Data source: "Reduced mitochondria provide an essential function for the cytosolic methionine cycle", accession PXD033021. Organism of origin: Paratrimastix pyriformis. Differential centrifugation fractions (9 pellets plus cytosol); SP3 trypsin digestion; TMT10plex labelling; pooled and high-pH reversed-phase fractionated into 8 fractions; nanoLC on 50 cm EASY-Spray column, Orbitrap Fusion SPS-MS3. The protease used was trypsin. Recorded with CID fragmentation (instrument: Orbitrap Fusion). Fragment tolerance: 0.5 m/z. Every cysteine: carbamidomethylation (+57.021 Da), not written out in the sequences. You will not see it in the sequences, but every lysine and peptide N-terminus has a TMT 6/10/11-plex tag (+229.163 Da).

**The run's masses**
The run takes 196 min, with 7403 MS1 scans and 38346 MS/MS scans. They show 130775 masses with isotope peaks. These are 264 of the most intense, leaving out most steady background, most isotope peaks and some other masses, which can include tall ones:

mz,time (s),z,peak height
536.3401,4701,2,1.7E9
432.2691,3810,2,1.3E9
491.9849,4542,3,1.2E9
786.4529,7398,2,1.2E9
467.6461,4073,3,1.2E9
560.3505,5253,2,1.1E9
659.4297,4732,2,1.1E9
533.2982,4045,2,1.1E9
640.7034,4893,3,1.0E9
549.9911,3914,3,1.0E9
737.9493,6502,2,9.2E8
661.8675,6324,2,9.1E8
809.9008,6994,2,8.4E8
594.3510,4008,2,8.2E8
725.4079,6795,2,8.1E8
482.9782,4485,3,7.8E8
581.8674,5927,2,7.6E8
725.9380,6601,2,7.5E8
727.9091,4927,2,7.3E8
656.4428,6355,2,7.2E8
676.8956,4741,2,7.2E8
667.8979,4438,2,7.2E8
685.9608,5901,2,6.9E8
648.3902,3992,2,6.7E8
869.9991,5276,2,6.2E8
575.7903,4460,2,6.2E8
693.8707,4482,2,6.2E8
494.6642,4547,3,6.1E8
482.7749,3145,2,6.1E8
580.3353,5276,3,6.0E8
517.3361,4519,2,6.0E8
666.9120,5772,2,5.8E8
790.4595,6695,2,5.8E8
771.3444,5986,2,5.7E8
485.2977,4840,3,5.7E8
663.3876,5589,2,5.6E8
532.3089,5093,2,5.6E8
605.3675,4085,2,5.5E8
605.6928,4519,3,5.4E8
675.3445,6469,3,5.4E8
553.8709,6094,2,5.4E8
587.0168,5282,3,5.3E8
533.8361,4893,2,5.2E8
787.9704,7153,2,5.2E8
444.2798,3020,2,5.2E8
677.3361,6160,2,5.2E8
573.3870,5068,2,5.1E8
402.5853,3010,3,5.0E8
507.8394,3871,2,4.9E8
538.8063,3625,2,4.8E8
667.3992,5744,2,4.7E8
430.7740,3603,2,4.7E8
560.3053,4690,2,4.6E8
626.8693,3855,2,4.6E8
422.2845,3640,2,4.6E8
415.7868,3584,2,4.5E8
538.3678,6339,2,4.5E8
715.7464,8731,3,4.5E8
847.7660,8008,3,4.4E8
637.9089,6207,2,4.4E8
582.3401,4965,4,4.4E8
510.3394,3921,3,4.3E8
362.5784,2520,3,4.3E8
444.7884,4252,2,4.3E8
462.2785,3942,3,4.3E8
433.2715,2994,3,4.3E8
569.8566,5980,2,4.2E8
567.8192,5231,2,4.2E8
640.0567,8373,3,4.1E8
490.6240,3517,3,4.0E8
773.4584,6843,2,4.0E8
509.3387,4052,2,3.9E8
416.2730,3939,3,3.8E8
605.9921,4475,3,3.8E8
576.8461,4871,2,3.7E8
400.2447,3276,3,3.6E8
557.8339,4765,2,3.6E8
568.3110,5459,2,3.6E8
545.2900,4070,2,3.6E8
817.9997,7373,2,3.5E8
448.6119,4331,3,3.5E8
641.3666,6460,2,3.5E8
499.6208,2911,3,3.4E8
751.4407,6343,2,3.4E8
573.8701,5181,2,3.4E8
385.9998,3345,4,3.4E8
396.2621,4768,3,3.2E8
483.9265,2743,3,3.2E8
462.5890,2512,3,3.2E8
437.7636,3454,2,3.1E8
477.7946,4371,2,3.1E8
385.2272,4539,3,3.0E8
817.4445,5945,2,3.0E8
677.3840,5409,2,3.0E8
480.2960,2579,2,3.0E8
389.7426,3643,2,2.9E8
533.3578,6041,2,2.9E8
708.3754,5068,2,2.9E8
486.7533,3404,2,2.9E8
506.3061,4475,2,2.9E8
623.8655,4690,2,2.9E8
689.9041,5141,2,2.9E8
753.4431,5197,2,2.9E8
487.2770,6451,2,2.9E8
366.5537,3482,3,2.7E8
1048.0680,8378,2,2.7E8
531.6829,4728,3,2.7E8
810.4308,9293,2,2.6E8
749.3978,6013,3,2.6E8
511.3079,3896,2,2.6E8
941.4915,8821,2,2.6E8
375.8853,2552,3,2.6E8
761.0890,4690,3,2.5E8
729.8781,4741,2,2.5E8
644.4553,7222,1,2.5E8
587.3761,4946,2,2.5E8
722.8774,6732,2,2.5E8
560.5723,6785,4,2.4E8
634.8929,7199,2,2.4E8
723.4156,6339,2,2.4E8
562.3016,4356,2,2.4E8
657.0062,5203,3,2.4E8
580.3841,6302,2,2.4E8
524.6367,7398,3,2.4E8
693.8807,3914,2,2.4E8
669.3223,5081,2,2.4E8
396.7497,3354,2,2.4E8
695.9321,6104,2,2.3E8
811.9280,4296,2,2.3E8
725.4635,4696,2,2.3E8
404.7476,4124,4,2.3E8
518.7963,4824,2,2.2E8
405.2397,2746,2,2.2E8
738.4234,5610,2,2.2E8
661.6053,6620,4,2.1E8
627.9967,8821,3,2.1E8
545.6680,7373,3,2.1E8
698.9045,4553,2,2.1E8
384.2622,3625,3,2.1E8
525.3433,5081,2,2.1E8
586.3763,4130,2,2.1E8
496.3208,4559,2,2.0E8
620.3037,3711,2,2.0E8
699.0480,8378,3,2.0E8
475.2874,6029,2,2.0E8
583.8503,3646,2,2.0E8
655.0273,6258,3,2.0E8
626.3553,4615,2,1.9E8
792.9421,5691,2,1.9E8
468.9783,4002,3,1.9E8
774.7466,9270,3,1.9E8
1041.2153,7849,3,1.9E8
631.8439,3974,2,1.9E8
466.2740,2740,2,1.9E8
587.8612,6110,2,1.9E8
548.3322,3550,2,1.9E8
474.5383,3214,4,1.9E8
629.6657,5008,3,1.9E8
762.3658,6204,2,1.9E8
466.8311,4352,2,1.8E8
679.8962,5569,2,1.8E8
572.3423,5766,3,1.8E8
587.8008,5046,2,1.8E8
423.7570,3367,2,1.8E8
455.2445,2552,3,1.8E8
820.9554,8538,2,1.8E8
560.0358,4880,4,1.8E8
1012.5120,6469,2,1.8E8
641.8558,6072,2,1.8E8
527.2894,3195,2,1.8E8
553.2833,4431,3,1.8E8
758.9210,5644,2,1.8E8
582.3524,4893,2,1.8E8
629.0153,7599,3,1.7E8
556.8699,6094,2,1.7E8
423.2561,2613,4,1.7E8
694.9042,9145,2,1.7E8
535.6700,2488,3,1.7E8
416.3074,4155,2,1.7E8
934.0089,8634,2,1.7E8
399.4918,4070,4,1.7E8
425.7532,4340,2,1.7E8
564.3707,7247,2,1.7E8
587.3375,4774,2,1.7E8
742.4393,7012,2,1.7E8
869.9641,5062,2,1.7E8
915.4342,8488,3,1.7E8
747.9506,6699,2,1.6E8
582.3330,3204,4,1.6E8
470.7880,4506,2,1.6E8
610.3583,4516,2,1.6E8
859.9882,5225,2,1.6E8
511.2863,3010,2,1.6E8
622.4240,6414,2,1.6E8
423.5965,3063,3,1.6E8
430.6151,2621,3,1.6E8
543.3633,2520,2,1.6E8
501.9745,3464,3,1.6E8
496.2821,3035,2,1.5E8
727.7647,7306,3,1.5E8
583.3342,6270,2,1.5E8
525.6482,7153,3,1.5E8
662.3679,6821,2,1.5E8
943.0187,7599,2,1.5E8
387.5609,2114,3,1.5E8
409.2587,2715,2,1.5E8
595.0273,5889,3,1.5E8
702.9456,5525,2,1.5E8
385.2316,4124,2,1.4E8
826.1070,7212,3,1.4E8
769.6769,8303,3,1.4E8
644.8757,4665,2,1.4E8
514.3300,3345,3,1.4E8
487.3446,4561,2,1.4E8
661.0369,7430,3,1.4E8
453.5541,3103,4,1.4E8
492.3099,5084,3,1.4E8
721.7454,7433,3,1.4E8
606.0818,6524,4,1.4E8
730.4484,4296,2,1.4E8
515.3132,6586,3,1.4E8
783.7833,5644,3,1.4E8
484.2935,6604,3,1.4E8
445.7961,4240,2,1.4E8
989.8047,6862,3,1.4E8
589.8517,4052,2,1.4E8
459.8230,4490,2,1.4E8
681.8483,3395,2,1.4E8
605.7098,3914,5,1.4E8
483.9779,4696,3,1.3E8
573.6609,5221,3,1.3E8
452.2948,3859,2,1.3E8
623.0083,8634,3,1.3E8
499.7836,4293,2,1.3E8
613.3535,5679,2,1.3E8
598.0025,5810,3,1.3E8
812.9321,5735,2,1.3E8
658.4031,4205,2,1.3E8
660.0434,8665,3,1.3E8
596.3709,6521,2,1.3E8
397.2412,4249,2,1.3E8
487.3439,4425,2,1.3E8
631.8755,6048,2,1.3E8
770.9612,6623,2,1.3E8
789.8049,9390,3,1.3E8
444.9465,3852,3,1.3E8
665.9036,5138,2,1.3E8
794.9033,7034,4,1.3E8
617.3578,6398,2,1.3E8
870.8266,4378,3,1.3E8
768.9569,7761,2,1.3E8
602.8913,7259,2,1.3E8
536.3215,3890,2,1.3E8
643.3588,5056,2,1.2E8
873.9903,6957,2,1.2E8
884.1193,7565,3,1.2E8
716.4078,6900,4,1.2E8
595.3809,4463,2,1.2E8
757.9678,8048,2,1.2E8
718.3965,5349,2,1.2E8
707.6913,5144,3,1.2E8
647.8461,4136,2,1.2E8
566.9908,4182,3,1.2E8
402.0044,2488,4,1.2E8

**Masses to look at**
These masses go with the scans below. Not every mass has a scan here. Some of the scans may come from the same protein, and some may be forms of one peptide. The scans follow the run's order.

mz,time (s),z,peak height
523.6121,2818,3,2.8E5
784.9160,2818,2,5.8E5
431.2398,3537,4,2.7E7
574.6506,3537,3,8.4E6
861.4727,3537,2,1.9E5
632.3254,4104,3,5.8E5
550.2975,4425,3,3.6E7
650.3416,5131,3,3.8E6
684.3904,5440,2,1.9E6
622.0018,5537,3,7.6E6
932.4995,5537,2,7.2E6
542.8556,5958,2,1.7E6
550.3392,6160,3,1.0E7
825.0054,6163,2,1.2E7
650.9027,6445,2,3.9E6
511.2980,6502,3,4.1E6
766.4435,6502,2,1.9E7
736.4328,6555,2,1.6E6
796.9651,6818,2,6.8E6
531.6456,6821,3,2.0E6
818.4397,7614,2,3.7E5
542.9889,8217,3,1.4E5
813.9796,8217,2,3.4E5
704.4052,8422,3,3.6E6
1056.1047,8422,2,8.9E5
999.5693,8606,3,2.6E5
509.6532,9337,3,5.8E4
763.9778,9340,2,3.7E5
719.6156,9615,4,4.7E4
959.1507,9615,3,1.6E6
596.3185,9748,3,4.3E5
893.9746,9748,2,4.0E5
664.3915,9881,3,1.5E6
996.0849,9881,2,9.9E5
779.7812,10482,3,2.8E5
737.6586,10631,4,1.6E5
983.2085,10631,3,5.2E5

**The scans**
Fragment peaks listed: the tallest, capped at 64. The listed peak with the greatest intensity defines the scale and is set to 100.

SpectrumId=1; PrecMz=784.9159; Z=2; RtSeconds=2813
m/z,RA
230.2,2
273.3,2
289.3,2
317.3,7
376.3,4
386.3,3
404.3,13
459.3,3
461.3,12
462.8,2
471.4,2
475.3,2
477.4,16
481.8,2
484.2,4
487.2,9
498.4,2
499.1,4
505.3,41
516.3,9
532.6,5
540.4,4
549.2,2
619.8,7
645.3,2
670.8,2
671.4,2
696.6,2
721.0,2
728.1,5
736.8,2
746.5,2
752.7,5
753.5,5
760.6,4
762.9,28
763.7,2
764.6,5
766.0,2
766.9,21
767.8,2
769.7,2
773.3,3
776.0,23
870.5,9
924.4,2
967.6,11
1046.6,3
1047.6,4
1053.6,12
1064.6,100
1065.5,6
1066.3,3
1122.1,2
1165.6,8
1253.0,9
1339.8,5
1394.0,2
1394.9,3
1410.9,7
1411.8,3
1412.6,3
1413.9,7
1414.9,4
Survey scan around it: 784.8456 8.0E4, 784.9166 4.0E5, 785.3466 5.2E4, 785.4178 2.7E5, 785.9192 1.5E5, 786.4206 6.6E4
Fragment ions:
ion	m/z
y5	516.3
y8	773.3
y9	870.5
y10	967.6
y10²⁺	484.2
y11	1064.6
y12	1165.6
b1	317.3
b2	404.3
b3	505.3
b9	1053.6
y5-H2O	498.4
y10-H2O²⁺	475.3
y11-H2O	1046.6
y11-NH3	1047.6
b2-H2O	386.3
b3-H2O	487.2
a1	289.3
a2	376.3
a3	477.4
prec-H2O²⁺	776.0
y11+i	1065.5
Suggested sequence: SSTPPPGAEQGVGR
Assignment confidence: 0.99
Protein: Uncharacterized protein (PAPYR_5597, A0ABQ8UHE3)

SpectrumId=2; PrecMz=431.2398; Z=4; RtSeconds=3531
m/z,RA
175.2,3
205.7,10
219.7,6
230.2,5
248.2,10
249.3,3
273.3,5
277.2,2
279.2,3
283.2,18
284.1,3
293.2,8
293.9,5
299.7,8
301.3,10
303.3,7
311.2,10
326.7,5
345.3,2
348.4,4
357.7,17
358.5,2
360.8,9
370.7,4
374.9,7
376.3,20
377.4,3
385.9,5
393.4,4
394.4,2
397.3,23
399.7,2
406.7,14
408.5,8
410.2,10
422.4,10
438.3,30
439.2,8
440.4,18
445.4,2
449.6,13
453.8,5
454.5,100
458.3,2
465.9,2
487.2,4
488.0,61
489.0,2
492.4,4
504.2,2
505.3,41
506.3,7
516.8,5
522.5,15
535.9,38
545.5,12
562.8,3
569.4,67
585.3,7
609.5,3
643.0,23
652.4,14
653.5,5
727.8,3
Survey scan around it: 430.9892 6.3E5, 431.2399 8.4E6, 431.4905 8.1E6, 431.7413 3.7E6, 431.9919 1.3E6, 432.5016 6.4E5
Fragment ions:
ion	m/z
y1	376.3
y2	505.3
y3	652.4
y7²⁺	562.8
b3²⁺	299.7
b6²⁺	454.5
b7²⁺	535.9
b7³⁺	357.7
b8²⁺	609.5
b8³⁺	406.7
b9³⁺	449.6
y2-H2O	487.2
y1+i	377.4
y2+i	506.3
y3+i	653.5
Suggested sequence: RPDTAHYFEK
Assignment confidence: 0.98
Protein: Uncharacterized protein (PAPYR_289, A0ABQ8UVY1)

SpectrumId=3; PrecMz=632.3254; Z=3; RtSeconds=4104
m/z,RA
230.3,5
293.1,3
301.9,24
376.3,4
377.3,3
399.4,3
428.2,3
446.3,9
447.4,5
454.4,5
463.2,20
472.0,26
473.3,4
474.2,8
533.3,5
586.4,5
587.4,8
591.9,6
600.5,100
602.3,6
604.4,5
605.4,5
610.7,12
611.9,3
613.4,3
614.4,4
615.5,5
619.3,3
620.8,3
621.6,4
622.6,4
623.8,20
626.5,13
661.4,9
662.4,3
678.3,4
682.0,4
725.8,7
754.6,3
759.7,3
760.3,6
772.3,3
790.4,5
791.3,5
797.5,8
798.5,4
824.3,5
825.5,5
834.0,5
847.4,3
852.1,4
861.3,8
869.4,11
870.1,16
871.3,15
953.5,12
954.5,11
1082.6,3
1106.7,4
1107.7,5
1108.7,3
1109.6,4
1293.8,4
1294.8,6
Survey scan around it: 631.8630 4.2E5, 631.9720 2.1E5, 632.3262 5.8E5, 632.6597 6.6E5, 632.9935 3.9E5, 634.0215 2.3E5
Fragment ions:
ion	m/z
y4	446.3
y5	602.3
y5²⁺	301.9
y8²⁺	472.0
y12²⁺	682.0
b3	533.3
b4	604.4
b5	661.4
b7	953.5
b10	1293.8
b14²⁺	861.3
y4-H2O	428.2
y7-NH3	797.5
b4-H2O	586.4
y8-NH3²⁺ or y8-H2O²⁺	463.2
prec-H2O³⁺	626.5
b5+i	662.4
y7-NH3+i	798.5
Suggested sequence: FGVAGYEQPDRPSSR
Assignment confidence: 0.99
Protein: ATP-dependent RNA helicase of the SFI superfamily (PAPYR_5363, A0ABQ8ULL2)

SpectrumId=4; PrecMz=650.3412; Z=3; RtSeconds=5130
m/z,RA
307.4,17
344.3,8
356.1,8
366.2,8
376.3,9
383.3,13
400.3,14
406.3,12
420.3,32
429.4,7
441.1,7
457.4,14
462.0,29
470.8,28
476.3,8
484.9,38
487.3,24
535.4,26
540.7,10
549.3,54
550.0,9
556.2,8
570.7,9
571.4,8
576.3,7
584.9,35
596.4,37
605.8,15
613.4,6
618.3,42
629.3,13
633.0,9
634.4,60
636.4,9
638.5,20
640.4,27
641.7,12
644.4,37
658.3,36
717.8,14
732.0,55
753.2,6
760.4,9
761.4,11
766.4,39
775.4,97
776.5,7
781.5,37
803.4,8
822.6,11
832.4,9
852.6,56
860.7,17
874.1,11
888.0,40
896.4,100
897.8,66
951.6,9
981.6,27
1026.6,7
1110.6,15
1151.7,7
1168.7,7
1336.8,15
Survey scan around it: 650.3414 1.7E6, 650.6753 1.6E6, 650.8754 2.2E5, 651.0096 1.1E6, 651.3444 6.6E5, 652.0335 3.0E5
Fragment ions:
ion	m/z
y3	400.3
y4	487.3
y5	634.4
y6	781.5
y7	852.6
y8	981.6
y9	1110.6
y9²⁺	556.2
y11	1336.8
y13²⁺	803.4
b1	344.3
b2	457.4
b3	613.4
b3²⁺	307.4
b4²⁺	356.1
b5²⁺	420.3
b6²⁺	484.9
b7²⁺	549.3
b8	1168.7
b8²⁺	584.9
b9²⁺	658.3
b10²⁺	732.0
b11²⁺	775.4
b13²⁺	888.0
y3-NH3	383.3
b5-NH3	822.6
b6-NH3	951.6
b8-NH3	1151.7
b11-H2O²⁺	766.4
a2	429.4
prec-H2O³⁺	644.4
Suggested sequence: NIRPEEEAFFSPQR
Assignment confidence: 0.99
Protein: VPS13-like middle region domain-containing protein (PAPYR_8520, A0ABQ8UDX8)

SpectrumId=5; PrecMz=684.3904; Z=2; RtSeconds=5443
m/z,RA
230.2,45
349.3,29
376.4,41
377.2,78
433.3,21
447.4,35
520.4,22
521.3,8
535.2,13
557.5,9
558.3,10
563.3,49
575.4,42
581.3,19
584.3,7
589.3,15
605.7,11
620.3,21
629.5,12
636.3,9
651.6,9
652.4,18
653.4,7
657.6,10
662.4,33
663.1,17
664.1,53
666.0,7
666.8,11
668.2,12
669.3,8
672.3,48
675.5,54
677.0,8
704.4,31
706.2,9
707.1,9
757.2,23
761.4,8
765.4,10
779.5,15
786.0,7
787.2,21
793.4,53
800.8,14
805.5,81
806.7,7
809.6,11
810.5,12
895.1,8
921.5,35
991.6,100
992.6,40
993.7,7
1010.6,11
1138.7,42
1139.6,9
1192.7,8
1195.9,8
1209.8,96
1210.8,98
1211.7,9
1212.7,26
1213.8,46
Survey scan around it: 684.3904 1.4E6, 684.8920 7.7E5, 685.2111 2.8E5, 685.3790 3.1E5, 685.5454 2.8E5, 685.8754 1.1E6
Fragment ions:
ion	m/z
y1	376.4
y2	447.4
y3	575.4
y4	704.4
y5	805.5
y6	991.6
b1	377.2
b2	563.3
b4	793.4
b5	921.5
y3-NH3	558.3
a1	349.3
a3	636.3
a4	765.4
prec-H2O²⁺	675.5
y6+i	992.6
Suggested sequence: FWTEQAK
Assignment confidence: 0.99
Protein: Uncharacterized protein (PAPYR_289, A0ABQ8UVY1)

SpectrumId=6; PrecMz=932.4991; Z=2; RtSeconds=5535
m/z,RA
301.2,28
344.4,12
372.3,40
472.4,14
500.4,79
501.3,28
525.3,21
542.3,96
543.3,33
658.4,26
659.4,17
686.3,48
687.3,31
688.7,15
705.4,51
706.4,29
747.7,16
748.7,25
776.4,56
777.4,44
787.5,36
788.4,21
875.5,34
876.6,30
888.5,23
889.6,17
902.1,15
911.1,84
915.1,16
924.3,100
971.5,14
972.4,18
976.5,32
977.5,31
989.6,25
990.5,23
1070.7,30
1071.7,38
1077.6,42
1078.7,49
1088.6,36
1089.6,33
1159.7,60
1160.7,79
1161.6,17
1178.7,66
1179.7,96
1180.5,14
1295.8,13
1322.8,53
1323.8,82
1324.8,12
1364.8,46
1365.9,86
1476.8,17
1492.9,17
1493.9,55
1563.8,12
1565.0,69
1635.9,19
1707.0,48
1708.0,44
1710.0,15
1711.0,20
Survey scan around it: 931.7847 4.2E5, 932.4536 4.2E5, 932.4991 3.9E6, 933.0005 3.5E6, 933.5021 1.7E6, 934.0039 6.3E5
Fragment ions:
ion	m/z
y5	542.3
y6	705.4
y7	776.4
y8	875.5
y9	976.5
y10	1077.6
y11	1178.7
y12	1364.8
y13	1492.9
y14	1563.8
b1	301.2
b2	372.3
b3	500.4
b4	686.3
b5	787.5
b6	888.5
b7	989.6
b8	1088.6
b9	1159.7
b10	1322.8
y5-NH3	525.3
b7-H2O	971.5
b8-H2O	1070.7
a2	344.4
a3	472.4
a4	658.4
b3+i	501.3
y5+i	543.3
y6+i	706.4
b5+i	788.4
Suggested sequence: AAQWTTTVAYPAAQR
Assignment confidence: 0.99
Protein: Uncharacterized protein (PAPYR_289, A0ABQ8UVY1)

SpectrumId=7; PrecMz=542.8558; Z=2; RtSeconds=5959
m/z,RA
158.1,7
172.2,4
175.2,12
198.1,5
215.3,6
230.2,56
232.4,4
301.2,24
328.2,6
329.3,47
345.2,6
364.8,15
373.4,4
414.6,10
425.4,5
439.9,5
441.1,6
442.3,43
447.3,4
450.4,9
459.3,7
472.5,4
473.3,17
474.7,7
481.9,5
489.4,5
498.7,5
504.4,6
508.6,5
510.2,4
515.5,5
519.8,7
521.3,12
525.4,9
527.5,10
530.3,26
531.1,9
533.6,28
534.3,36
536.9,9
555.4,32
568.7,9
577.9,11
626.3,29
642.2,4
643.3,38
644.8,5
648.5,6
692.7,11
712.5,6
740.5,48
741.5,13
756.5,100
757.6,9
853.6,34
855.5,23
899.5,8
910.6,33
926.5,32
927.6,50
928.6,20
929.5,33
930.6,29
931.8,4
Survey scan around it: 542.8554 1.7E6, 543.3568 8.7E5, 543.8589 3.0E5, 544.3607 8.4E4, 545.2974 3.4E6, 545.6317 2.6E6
Fragment ions:
ion	m/z
y1	175.2
y3	345.2
y4	459.3
y4²⁺	230.2
y5	530.3
y6	643.3
y7	756.5
b1	329.3
b2	442.3
b3	555.4
b5	740.5
b6	853.6
b7	910.6
y1-NH3	158.1
y3-NH3	328.2
a1	301.2
a3	527.5
a5	712.5
y6-NH3 or b4	626.3
prec-H2O²⁺	534.3
b5+i	741.5
y7+i	757.6
Suggested sequence: VLLANLGR
Assignment confidence: 0.99
Protein: VPS13-like middle region domain-containing protein (PAPYR_8520, A0ABQ8UDX8)

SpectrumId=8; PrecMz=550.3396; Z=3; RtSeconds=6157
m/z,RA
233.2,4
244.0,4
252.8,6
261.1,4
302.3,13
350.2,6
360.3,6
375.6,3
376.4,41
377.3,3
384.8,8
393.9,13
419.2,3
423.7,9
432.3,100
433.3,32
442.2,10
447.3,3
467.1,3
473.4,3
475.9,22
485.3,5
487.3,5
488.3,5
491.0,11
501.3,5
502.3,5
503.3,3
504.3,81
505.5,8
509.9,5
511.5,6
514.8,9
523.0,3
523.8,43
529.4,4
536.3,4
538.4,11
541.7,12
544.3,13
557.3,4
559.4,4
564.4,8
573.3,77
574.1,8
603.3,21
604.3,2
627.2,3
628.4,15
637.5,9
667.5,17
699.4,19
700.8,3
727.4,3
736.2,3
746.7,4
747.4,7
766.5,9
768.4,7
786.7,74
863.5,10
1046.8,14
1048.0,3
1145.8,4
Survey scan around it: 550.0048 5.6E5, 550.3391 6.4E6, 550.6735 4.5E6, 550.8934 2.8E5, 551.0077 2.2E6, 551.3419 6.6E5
Fragment ions:
ion	m/z
y1	376.4
y2	504.3
y2²⁺	252.8
y3	603.3
y3²⁺	302.3
y4	766.5
y5	863.5
y5²⁺	432.3
y6²⁺	475.9
b3	529.4
b4	628.4
b5	699.4
b5²⁺	350.2
b6	786.7
b6²⁺	393.9
b7²⁺	442.2
b8	1046.8
b8²⁺	523.8
b9	1145.8
b9²⁺	573.3
b10²⁺	637.5
y2-NH3	487.3
b6-H2O	768.4
b8-H2O²⁺	514.8
b9-H2O²⁺	564.4
a3	501.3
y1+i	377.3
y2+i	505.5
y3+i	604.3
b8+i	1048.0
Suggested sequence: ISVVASPYVQK
Assignment confidence: 0.99
Protein: Uncharacterized protein (PAPYR_289, A0ABQ8UVY1)

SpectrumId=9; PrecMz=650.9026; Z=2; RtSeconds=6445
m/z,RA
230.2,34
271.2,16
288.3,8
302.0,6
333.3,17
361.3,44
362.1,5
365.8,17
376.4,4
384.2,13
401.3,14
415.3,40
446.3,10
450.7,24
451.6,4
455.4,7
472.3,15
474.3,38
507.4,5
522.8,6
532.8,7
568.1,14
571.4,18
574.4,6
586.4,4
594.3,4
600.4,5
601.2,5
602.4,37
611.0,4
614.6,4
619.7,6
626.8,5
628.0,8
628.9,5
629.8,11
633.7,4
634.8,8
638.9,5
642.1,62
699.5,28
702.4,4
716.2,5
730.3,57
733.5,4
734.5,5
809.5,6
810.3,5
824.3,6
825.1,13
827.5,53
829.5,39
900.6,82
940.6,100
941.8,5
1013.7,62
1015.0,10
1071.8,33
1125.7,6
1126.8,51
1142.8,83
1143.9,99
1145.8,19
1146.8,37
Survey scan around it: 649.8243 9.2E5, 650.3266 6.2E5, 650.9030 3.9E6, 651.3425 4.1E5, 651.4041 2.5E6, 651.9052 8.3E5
Fragment ions:
ion	m/z
y2	288.3
y3	401.3
y4	472.3
y5	571.4
y6	699.5
y7	827.5
y8	940.6
b1	361.3
b2	474.3
b3	602.4
b4	730.3
b5	829.5
b6	900.6
b7	1013.7
b8	1126.8
y2-NH3	271.2
y3-NH3	384.2
y4-NH3	455.4
y7-H2O	809.5
a1	333.3
a2	446.3
a3	574.4
prec-H2O²⁺	642.1
b1+i	362.1
y8+i	941.8
Suggested sequence: MLQQVAILR
Assignment confidence: 0.99
Protein: Uncharacterized protein (PAPYR_289, A0ABQ8UVY1)

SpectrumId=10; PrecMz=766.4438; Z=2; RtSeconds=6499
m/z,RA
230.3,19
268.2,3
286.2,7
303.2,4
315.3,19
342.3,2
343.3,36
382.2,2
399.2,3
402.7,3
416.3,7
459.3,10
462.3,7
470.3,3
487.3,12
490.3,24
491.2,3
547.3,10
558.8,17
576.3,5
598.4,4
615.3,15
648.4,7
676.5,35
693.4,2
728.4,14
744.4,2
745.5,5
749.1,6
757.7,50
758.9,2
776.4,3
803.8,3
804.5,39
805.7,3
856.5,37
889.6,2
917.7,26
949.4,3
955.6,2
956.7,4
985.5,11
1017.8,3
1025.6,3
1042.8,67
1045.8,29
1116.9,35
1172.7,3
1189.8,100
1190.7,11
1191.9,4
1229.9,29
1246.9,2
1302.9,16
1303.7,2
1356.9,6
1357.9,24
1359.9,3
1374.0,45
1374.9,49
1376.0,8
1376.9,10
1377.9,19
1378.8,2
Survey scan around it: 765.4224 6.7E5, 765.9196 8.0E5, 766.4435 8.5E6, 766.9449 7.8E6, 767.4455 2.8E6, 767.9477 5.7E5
Fragment ions:
ion	m/z
y2	303.2
y3	416.3
y4	487.3
y5	615.3
y6	728.4
y7	856.5
y8	985.5
y9	1042.8
y10	1189.8
b1	343.3
b2	490.3
b3	547.3
b4	676.5
b5	804.5
b6	917.7
b7	1045.8
b8	1116.9
b9	1229.9
b10	1357.9
y2-NH3	286.2
y3-NH3	399.2
y4-NH3	470.3
y5-NH3	598.4
y9-NH3	1025.6
y10-NH3	1172.7
a1	315.3
a2	462.3
a4	648.4
a6	889.6
prec-H2O²⁺	757.7
b2+i	491.2
b5+i	805.7
y10+i	1190.7
Suggested sequence: LFGEQLQAIQR
Assignment confidence: 0.99
Protein: Uncharacterized protein (PAPYR_289, A0ABQ8UVY1)

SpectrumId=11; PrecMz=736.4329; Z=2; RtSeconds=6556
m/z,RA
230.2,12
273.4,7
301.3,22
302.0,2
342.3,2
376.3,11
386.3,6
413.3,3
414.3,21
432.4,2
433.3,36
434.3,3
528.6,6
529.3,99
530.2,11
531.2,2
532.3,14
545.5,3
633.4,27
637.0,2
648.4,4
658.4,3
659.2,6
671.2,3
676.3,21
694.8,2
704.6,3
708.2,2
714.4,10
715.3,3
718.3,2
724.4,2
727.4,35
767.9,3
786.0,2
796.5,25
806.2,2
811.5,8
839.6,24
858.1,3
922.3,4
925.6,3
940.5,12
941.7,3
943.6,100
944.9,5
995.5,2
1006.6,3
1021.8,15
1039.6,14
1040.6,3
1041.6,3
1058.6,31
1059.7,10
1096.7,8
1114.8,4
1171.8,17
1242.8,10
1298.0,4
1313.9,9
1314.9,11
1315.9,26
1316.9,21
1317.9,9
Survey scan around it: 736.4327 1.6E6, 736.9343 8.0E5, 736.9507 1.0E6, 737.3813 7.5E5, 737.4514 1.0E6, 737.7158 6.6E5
Fragment ions:
ion	m/z
y1	376.3
y2	433.3
y3	532.3
y4	633.4
y5	796.5
y6	943.6
y7	1058.6
y8	1171.8
b1	301.3
b2	414.3
b3	529.3
b4	676.3
b5	839.6
b6	940.5
b7	1039.6
b8	1096.7
y6-H2O	925.6
y7-NH3	1041.6
b4-H2O	658.4
a1	273.4
a2	386.3
a4	648.4
a5	811.5
prec-H2O²⁺	727.4
y2+i	434.3
b3+i	530.2
b6+i	941.7
y7+i	1059.7
Suggested sequence: AIDFYTVGK
Assignment confidence: 0.99
Protein: E3 ubiquitin-protein ligase HECTD1 (PAPYR_2937, A0ABQ8UNF3)

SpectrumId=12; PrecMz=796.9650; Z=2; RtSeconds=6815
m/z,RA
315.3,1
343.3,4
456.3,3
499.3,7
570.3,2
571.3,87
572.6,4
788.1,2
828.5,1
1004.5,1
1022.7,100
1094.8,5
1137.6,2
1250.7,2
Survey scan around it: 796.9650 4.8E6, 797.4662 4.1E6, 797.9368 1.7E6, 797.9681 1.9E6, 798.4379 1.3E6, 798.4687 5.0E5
Fragment ions:
ion	m/z
y4	499.3
y7	828.5
y9	1022.7
y10	1137.6
y11	1250.7
b1	343.3
b2	456.3
b3	571.3
b8	1094.8
y9-H2O	1004.5
a1	315.3
Suggested sequence: LLDPPSLEPVQR
Assignment confidence: 0.90
Protein: Uncharacterized protein (PAPYR_289, A0ABQ8UVY1)

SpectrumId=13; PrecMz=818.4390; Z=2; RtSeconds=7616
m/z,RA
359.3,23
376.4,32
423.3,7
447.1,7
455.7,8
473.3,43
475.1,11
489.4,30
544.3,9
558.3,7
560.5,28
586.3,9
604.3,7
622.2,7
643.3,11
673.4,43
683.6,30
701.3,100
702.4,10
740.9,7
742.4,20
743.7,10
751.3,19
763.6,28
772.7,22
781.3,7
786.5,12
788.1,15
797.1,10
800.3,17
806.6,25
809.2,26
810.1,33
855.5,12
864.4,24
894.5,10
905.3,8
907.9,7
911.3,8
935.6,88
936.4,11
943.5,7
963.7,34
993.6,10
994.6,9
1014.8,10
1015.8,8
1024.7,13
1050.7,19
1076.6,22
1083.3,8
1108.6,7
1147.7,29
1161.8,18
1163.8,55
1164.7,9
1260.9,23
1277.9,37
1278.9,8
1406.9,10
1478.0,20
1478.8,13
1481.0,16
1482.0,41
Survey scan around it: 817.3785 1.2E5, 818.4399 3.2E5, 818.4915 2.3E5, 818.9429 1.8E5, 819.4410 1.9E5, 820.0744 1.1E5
Fragment ions:
ion	m/z
y3	359.3
y6	781.3
y7	894.5
y8	993.6
y10	1163.8
b3	473.3
b4	544.3
b5	643.3
b6	742.4
b7	855.5
b10	1277.9
y5-NH3	604.3
y10+i	1164.7
Suggested sequence: GADAVVLCFDLAR
Assignment confidence: 0.99
Protein: RAB36 member RAS oncogene family protein (PAPYR_5851, A0ABQ8UGS7)

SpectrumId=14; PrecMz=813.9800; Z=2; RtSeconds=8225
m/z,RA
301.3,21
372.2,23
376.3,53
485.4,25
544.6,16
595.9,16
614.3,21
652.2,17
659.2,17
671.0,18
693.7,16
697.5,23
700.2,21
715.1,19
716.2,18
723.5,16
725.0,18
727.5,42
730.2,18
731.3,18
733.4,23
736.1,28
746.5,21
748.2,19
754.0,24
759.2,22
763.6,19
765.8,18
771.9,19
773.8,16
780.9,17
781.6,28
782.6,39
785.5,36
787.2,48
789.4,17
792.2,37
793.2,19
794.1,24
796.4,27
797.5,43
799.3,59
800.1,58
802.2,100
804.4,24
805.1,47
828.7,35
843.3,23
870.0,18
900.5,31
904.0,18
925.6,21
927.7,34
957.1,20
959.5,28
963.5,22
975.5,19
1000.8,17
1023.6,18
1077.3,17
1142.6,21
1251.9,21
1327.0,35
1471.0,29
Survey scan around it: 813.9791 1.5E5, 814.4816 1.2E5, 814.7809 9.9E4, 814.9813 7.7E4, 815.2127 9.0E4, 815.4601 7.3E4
Fragment ions:
ion	m/z
y1	376.3
y4	799.3
y5	900.5
y7	1142.6
y9	1327.0
b1	301.3
b2	372.2
b3	485.4
b4	614.3
b5	727.5
b6	828.7
b7	975.5
prec-H2O²⁺	805.1
Suggested sequence: AALELTFFEK
Assignment confidence: 0.99
Protein: E3 ubiquitin-protein ligase HECTD1 (PAPYR_2937, A0ABQ8UNF3)

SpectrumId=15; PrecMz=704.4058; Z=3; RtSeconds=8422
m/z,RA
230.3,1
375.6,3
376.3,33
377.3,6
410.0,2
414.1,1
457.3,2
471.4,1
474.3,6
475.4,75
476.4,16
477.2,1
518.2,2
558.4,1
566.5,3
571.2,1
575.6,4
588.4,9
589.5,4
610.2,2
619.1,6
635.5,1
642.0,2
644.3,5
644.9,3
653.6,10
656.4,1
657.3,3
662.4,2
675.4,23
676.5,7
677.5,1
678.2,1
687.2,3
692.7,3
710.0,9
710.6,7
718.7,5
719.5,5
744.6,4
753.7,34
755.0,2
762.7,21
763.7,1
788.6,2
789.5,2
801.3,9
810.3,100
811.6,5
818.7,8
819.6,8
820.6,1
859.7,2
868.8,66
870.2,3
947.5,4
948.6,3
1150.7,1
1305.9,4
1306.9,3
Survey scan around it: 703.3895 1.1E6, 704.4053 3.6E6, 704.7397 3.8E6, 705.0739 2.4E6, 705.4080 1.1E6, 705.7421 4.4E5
Fragment ions:
ion	m/z
y1	376.3
y2	475.4
y3	588.4
y4	675.4
y5	788.6
b3	558.4
b6	947.5
b8²⁺	575.6
b9²⁺	619.1
b10²⁺	662.4
b12²⁺	762.7
b14²⁺	868.8
b8-H2O²⁺	566.5
b10-H2O²⁺	653.6
b11-H2O²⁺	710.0
b12-H2O²⁺	753.7
b13-H2O²⁺	810.3
b5 or b13²⁺	818.7
y1+i	377.3
y2+i	476.4
y3+i	589.5
y4+i	676.5
b6+i	948.6
Suggested sequence: IQSFLESDSSISLVK
Assignment confidence: 0.99
Protein: ATP-dependent RNA helicase of the SFI superfamily (PAPYR_5363, A0ABQ8ULL2)

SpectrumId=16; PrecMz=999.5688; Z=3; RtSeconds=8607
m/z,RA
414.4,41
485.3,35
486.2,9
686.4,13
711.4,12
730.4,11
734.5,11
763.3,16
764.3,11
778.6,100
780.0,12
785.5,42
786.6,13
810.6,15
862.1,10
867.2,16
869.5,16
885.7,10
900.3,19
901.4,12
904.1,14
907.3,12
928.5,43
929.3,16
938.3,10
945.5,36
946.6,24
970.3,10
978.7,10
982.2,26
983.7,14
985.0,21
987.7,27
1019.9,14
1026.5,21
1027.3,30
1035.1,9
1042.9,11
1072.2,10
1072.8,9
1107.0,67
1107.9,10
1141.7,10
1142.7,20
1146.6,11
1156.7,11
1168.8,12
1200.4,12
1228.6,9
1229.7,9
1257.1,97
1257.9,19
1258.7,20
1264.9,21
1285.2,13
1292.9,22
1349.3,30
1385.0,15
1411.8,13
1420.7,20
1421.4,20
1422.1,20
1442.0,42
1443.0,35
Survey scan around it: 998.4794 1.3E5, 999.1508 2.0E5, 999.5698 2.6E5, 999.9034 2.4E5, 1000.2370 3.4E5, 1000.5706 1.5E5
Fragment ions:
ion	m/z
y6	686.4
y7	785.5
y10	1142.7
y14²⁺	900.3
y17²⁺	1026.5
y21²⁺	1257.1
b2	414.4
b3	485.3
b5	711.4
b7	945.5
b9	1141.7
b11²⁺	778.6
b17²⁺	1107.0
b23²⁺	1411.8
b15-H2O²⁺	983.7
y15²⁺ or b14²⁺	928.5
y7+i	786.6
b7+i	946.6
Suggested sequence: ALAPESFPVGKPAMELDVSLTPLR
Assignment confidence: 0.99
Protein: VPS13-like middle region domain-containing protein (PAPYR_8520, A0ABQ8UDX8)

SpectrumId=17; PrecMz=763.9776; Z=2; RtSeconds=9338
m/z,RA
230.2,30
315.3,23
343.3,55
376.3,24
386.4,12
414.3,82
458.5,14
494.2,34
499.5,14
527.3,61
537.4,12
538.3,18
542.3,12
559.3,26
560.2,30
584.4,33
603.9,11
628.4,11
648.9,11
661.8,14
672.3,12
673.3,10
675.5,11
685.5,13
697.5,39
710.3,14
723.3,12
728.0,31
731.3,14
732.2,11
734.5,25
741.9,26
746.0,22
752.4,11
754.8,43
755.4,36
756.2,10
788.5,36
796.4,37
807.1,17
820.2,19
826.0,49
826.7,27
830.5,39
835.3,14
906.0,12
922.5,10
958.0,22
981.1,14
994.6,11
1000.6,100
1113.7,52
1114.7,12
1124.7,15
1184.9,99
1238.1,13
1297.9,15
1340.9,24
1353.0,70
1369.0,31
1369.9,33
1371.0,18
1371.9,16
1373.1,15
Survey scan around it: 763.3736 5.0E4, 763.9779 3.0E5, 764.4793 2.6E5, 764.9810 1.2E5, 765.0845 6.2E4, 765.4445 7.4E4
Fragment ions:
ion	m/z
y6	731.3
y7	830.5
y9	1000.6
y10	1113.7
y11	1184.9
b1	343.3
b2	414.3
b3	527.3
b4	584.4
b5	697.5
b6	796.4
b9	1124.7
b11	1353.0
b8-NH3	994.6
a1	315.3
a2	386.4
a3	499.5
prec-H2O²⁺	754.8
y10+i	1114.7
Suggested sequence: LALGIVNTLLDR
Assignment confidence: 0.99
Protein: VPS13-like middle region domain-containing protein (PAPYR_8520, A0ABQ8UDX8)

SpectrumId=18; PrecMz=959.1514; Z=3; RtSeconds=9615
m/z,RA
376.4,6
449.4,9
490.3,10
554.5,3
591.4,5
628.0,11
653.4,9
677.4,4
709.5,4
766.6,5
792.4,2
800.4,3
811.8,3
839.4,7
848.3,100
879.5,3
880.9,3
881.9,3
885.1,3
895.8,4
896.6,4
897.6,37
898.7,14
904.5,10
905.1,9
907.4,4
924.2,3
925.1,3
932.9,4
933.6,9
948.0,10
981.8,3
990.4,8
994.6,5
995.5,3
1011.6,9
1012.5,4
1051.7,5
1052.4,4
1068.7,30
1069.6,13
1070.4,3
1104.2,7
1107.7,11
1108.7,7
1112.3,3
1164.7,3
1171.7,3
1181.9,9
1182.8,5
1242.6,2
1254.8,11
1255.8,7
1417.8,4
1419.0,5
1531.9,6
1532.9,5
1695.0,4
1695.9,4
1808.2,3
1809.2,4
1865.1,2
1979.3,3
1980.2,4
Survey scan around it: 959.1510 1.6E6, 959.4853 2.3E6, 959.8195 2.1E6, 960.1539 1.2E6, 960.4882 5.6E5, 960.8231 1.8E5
Fragment ions:
ion	m/z
y1	376.4
y3	653.4
y5	897.6
y5²⁺	449.4
y6	1011.6
y7	1068.7
y8	1181.9
y8²⁺	591.4
y11²⁺	811.8
y12²⁺	885.1
b4	677.4
b5	792.4
b6	907.4
b8	1107.7
b9	1254.8
b9²⁺	628.0
b10	1417.8
b10²⁺	709.5
b11	1531.9
b11²⁺	766.6
b12	1695.0
b12²⁺	848.3
b13²⁺	904.5
b15²⁺	990.4
b17²⁺	1112.3
y7-NH3	1051.7
y8-NH3	1164.7
b14-H2O²⁺	924.2
b2-NH3 or y2	490.3
y5+i	898.7
y6+i	1012.5
y7+i	1069.6
b8+i	1108.7
y8+i	1182.8
b9+i	1255.8
b11+i	1532.9
b12+i	1695.9
Suggested sequence: YNGIDDSLFYNYIGNPFYNK
Assignment confidence: 0.99
Protein: CDP-alcohol phosphatidyltransferase (PAPYR_150, A0ABQ8V1H3)

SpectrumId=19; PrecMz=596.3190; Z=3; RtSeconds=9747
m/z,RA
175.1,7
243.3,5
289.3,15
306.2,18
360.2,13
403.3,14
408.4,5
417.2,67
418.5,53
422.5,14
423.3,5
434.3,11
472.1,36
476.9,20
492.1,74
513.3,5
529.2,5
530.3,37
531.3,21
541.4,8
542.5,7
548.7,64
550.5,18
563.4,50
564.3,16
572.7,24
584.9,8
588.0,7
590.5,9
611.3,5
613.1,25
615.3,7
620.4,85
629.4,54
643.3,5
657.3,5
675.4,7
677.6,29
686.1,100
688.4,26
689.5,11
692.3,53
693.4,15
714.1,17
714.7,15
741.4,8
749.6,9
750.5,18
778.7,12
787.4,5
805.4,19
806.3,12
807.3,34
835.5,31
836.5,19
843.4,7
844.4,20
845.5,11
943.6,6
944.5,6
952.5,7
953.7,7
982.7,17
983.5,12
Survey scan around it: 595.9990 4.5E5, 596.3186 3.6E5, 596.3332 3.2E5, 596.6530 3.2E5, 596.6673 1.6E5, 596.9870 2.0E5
Fragment ions:
ion	m/z
y1	175.1
y2	306.2
y3	434.3
y4	563.4
y5	692.3
y6	805.4
y6²⁺	403.3
y7	952.5
y7²⁺	476.9
y8²⁺	550.5
b3	541.4
b4	688.4
b5	835.5
b6	982.7
b6²⁺	492.1
b7²⁺	548.7
b8²⁺	613.1
b9²⁺	677.6
b10²⁺	741.4
b11²⁺	807.3
y3-NH3	417.2
y6-H2O	787.4
prec-H2O³⁺	590.5
y4+i	564.3
b4+i	689.5
y5+i	693.4
y6+i	806.3
b5+i	836.5
b6+i	983.5
Suggested sequence: TPLFFFLEEQMR
Assignment confidence: 0.99
Protein: ATP-dependent RNA helicase of the SFI superfamily (PAPYR_5363, A0ABQ8ULL2)

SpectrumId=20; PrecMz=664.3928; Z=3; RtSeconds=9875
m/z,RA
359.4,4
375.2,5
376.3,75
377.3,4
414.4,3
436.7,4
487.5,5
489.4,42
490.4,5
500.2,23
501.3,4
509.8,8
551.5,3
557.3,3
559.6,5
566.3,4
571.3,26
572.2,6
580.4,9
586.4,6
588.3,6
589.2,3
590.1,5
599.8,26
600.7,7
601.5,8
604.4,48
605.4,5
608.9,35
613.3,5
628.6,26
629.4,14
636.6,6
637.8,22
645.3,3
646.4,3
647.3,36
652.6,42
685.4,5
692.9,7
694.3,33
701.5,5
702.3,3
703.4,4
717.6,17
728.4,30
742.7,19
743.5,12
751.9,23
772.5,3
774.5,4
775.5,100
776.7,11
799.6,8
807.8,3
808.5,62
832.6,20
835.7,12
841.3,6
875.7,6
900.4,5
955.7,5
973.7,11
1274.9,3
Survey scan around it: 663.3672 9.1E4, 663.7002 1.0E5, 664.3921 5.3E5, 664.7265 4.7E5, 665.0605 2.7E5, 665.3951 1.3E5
Fragment ions:
ion	m/z
y1	376.3
y2	489.4
y3	604.4
y4	717.6
y5	832.6
y6²⁺	509.8
y8²⁺	608.9
b2	414.4
b4	628.6
b5	775.5
b7	973.7
b8²⁺	580.4
b9	1274.9
b9²⁺	637.8
b10²⁺	694.3
b11²⁺	751.9
b12²⁺	808.5
y3-H2O	586.4
y8-H2O²⁺	599.8
b7-H2O	955.7
b8-H2O²⁺	571.3
b12-H2O²⁺	799.6
y1+i	377.3
y2+i	490.4
y3+i	605.4
b4+i	629.4
b5+i	776.7
Suggested sequence: AITLFPTWDLDLK
Assignment confidence: 0.99
Protein: VPS13-like middle region domain-containing protein (PAPYR_8520, A0ABQ8UDX8)

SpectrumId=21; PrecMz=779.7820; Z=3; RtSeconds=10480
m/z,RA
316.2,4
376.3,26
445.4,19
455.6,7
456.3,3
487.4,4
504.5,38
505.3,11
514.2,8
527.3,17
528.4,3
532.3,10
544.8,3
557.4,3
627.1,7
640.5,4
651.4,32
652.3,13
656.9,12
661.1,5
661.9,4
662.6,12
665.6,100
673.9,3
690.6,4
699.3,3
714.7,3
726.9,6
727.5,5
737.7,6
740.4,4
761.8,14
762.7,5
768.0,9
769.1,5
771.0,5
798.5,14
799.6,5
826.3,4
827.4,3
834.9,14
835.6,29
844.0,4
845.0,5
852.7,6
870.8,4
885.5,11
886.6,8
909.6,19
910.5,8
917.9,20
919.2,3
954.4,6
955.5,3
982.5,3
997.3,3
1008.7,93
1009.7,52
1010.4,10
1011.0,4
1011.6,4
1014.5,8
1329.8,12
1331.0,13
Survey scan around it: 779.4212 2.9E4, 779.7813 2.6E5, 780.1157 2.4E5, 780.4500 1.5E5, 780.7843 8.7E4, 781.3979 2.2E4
Fragment ions:
ion	m/z
y1	376.3
y2	504.5
y3	651.4
y4	798.5
y5	885.5
y6	1014.5
y9	1329.8
y9²⁺	665.6
b2	456.3
b3	527.3
b5	737.7
b6	852.7
b7	909.6
b8	1008.7
b10²⁺	627.1
b11²⁺	662.6
b14²⁺	844.0
b15²⁺	917.9
y2-NH3	487.4
b14-H2O²⁺	834.9
y2+i	505.3
b3+i	528.4
y3+i	652.3
y4+i	799.6
b7+i	910.5
b8+i	1009.7
Suggested sequence: LLAPIDGVPFAESFFQK
Assignment confidence: 0.99
Protein: ATP-dependent RNA helicase of the SFI superfamily (PAPYR_5363, A0ABQ8ULL2)

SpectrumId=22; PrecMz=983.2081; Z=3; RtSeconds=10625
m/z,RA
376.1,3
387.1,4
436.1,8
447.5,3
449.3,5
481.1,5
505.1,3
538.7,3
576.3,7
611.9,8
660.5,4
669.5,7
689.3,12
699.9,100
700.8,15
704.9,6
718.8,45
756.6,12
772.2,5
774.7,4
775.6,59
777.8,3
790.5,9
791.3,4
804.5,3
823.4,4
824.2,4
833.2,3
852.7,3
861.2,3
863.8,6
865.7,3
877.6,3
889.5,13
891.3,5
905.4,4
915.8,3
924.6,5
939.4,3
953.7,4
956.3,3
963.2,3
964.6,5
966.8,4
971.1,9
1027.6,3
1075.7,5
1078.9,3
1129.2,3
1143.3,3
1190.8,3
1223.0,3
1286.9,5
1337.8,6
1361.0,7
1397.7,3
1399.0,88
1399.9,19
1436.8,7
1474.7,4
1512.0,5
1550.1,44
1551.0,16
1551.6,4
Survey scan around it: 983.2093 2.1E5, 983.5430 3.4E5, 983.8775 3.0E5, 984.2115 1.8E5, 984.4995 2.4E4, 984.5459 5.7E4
Fragment ions:
ion	m/z
y2	447.5
y11	1399.0
y11²⁺	699.9
y12	1512.0
y12²⁺	756.6
b4	689.3
b6	889.5
b8	1075.7
b9²⁺	611.9
b10	1337.8
b11	1436.8
b11²⁺	718.8
b12	1550.1
b12²⁺	775.6
y5 or b5	790.5
y11+i	1399.9
b12+i	1551.0
Suggested sequence: QFALTVADFDVLPPIDADLTEAK
Assignment confidence: 0.99
Protein: VPS13-like middle region domain-containing protein (PAPYR_8520, A0ABQ8UDX8)

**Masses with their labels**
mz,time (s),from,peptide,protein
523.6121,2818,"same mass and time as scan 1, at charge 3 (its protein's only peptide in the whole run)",SSTPPPGAEQGVGR,Uncharacterized protein (A0ABQ8UHE3) (rests on one peptide)
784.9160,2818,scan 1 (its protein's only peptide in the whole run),SSTPPPGAEQGVGR,Uncharacterized protein (A0ABQ8UHE3) (rests on one peptide)
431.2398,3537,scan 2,RPDTAHYFEK,Uncharacterized protein (A0ABQ8UVY1)
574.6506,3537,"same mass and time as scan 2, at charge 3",RPDTAHYFEK,Uncharacterized protein (A0ABQ8UVY1)
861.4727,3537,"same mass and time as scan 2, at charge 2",RPDTAHYFEK,Uncharacterized protein (A0ABQ8UVY1)
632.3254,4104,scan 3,FGVAGYEQPDRPSSR,ATP-dependent RNA helicase of the SFI superfamily (A0ABQ8ULL2)
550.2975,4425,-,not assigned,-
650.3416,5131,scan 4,NIRPEEEAFFSPQR,VPS13-like middle region domain-containing protein (A0ABQ8UDX8)
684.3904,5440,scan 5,FWTEQAK,Uncharacterized protein (A0ABQ8UVY1)
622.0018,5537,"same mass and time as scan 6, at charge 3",AAQWTTTVAYPAAQR,Uncharacterized protein (A0ABQ8UVY1)
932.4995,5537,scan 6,AAQWTTTVAYPAAQR,Uncharacterized protein (A0ABQ8UVY1)
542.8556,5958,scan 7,VLLANLGR,VPS13-like middle region domain-containing protein (A0ABQ8UDX8)
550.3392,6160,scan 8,ISVVASPYVQK,Uncharacterized protein (A0ABQ8UVY1)
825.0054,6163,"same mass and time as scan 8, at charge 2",ISVVASPYVQK,Uncharacterized protein (A0ABQ8UVY1)
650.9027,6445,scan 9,MLQQVAILR,Uncharacterized protein (A0ABQ8UVY1)
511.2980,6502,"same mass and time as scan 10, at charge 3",LFGEQLQAIQR,Uncharacterized protein (A0ABQ8UVY1)
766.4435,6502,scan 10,LFGEQLQAIQR,Uncharacterized protein (A0ABQ8UVY1)
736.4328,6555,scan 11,AIDFYTVGK,E3 ubiquitin-protein ligase HECTD1 (A0ABQ8UNF3)
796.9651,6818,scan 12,LLDPPSLEPVQR,Uncharacterized protein (A0ABQ8UVY1)
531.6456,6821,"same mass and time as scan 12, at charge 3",LLDPPSLEPVQR,Uncharacterized protein (A0ABQ8UVY1)
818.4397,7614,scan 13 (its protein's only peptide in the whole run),GADAVVLCFDLAR,RAB36 member RAS oncogene family protein (A0ABQ8UGS7) (rests on one peptide)
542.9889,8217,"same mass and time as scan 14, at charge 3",AALELTFFEK,E3 ubiquitin-protein ligase HECTD1 (A0ABQ8UNF3)
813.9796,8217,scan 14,AALELTFFEK,E3 ubiquitin-protein ligase HECTD1 (A0ABQ8UNF3)
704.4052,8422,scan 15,IQSFLESDSSISLVK,ATP-dependent RNA helicase of the SFI superfamily (A0ABQ8ULL2)
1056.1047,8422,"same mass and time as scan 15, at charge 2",IQSFLESDSSISLVK,ATP-dependent RNA helicase of the SFI superfamily (A0ABQ8ULL2)
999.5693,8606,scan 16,ALAPESFPVGKPAMELDVSLTPLR,VPS13-like middle region domain-containing protein (A0ABQ8UDX8)
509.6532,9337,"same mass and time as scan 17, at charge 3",LALGIVNTLLDR,VPS13-like middle region domain-containing protein (A0ABQ8UDX8)
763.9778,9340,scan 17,LALGIVNTLLDR,VPS13-like middle region domain-containing protein (A0ABQ8UDX8)
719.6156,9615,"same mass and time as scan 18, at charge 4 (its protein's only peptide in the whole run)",YNGIDDSLFYNYIGNPFYNK,CDP-alcohol phosphatidyltransferase (A0ABQ8V1H3) (rests on one peptide)
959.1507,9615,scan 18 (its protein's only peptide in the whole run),YNGIDDSLFYNYIGNPFYNK,CDP-alcohol phosphatidyltransferase (A0ABQ8V1H3) (rests on one peptide)
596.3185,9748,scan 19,TPLFFFLEEQMR,ATP-dependent RNA helicase of the SFI superfamily (A0ABQ8ULL2)
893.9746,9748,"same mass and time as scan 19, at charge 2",TPLFFFLEEQMR,ATP-dependent RNA helicase of the SFI superfamily (A0ABQ8ULL2)
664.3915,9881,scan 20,AITLFPTWDLDLK,VPS13-like middle region domain-containing protein (A0ABQ8UDX8)
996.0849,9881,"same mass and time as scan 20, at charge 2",AITLFPTWDLDLK,VPS13-like middle region domain-containing protein (A0ABQ8UDX8)
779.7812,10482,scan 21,LLAPIDGVPFAESFFQK,ATP-dependent RNA helicase of the SFI superfamily (A0ABQ8ULL2)
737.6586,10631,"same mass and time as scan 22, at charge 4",QFALTVADFDVLPPIDADLTEAK,VPS13-like middle region domain-containing protein (A0ABQ8UDX8)
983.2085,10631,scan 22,QFALTVADFDVLPPIDADLTEAK,VPS13-like middle region domain-containing protein (A0ABQ8UDX8)

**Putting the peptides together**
- Scans 2, 5, 6, 8, 9, 10 and 12: 7 peptides of Uncharacterized protein (PAPYR_289, A0ABQ8UVY1). These scans cover residues 158-167, 175-186, 329-339, 526-534, 702-716, 728-738 and 772-778 of its 796 residues.
- Scans 3, 15, 19 and 21: 4 peptides of ATP-dependent RNA helicase of the SFI superfamily (PAPYR_5363, A0ABQ8ULL2). These scans cover residues 28-44, 506-520 and 1527-1553 of its 1731 residues.
- Scans 4, 7, 16, 17, 20 and 22: 6 peptides of VPS13-like middle region domain-containing protein (PAPYR_8520, A0ABQ8UDX8). These scans cover residues 572-579, 731-754, 1127-1139, 1267-1278, 1587-1600 and 1659-1681 of its 1712 residues.
- Scans 11 and 14: 2 peptides of E3 ubiquitin-protein ligase HECTD1 (PAPYR_2937, A0ABQ8UNF3). These scans cover residues 42-50 and 121-130 of its 459 residues.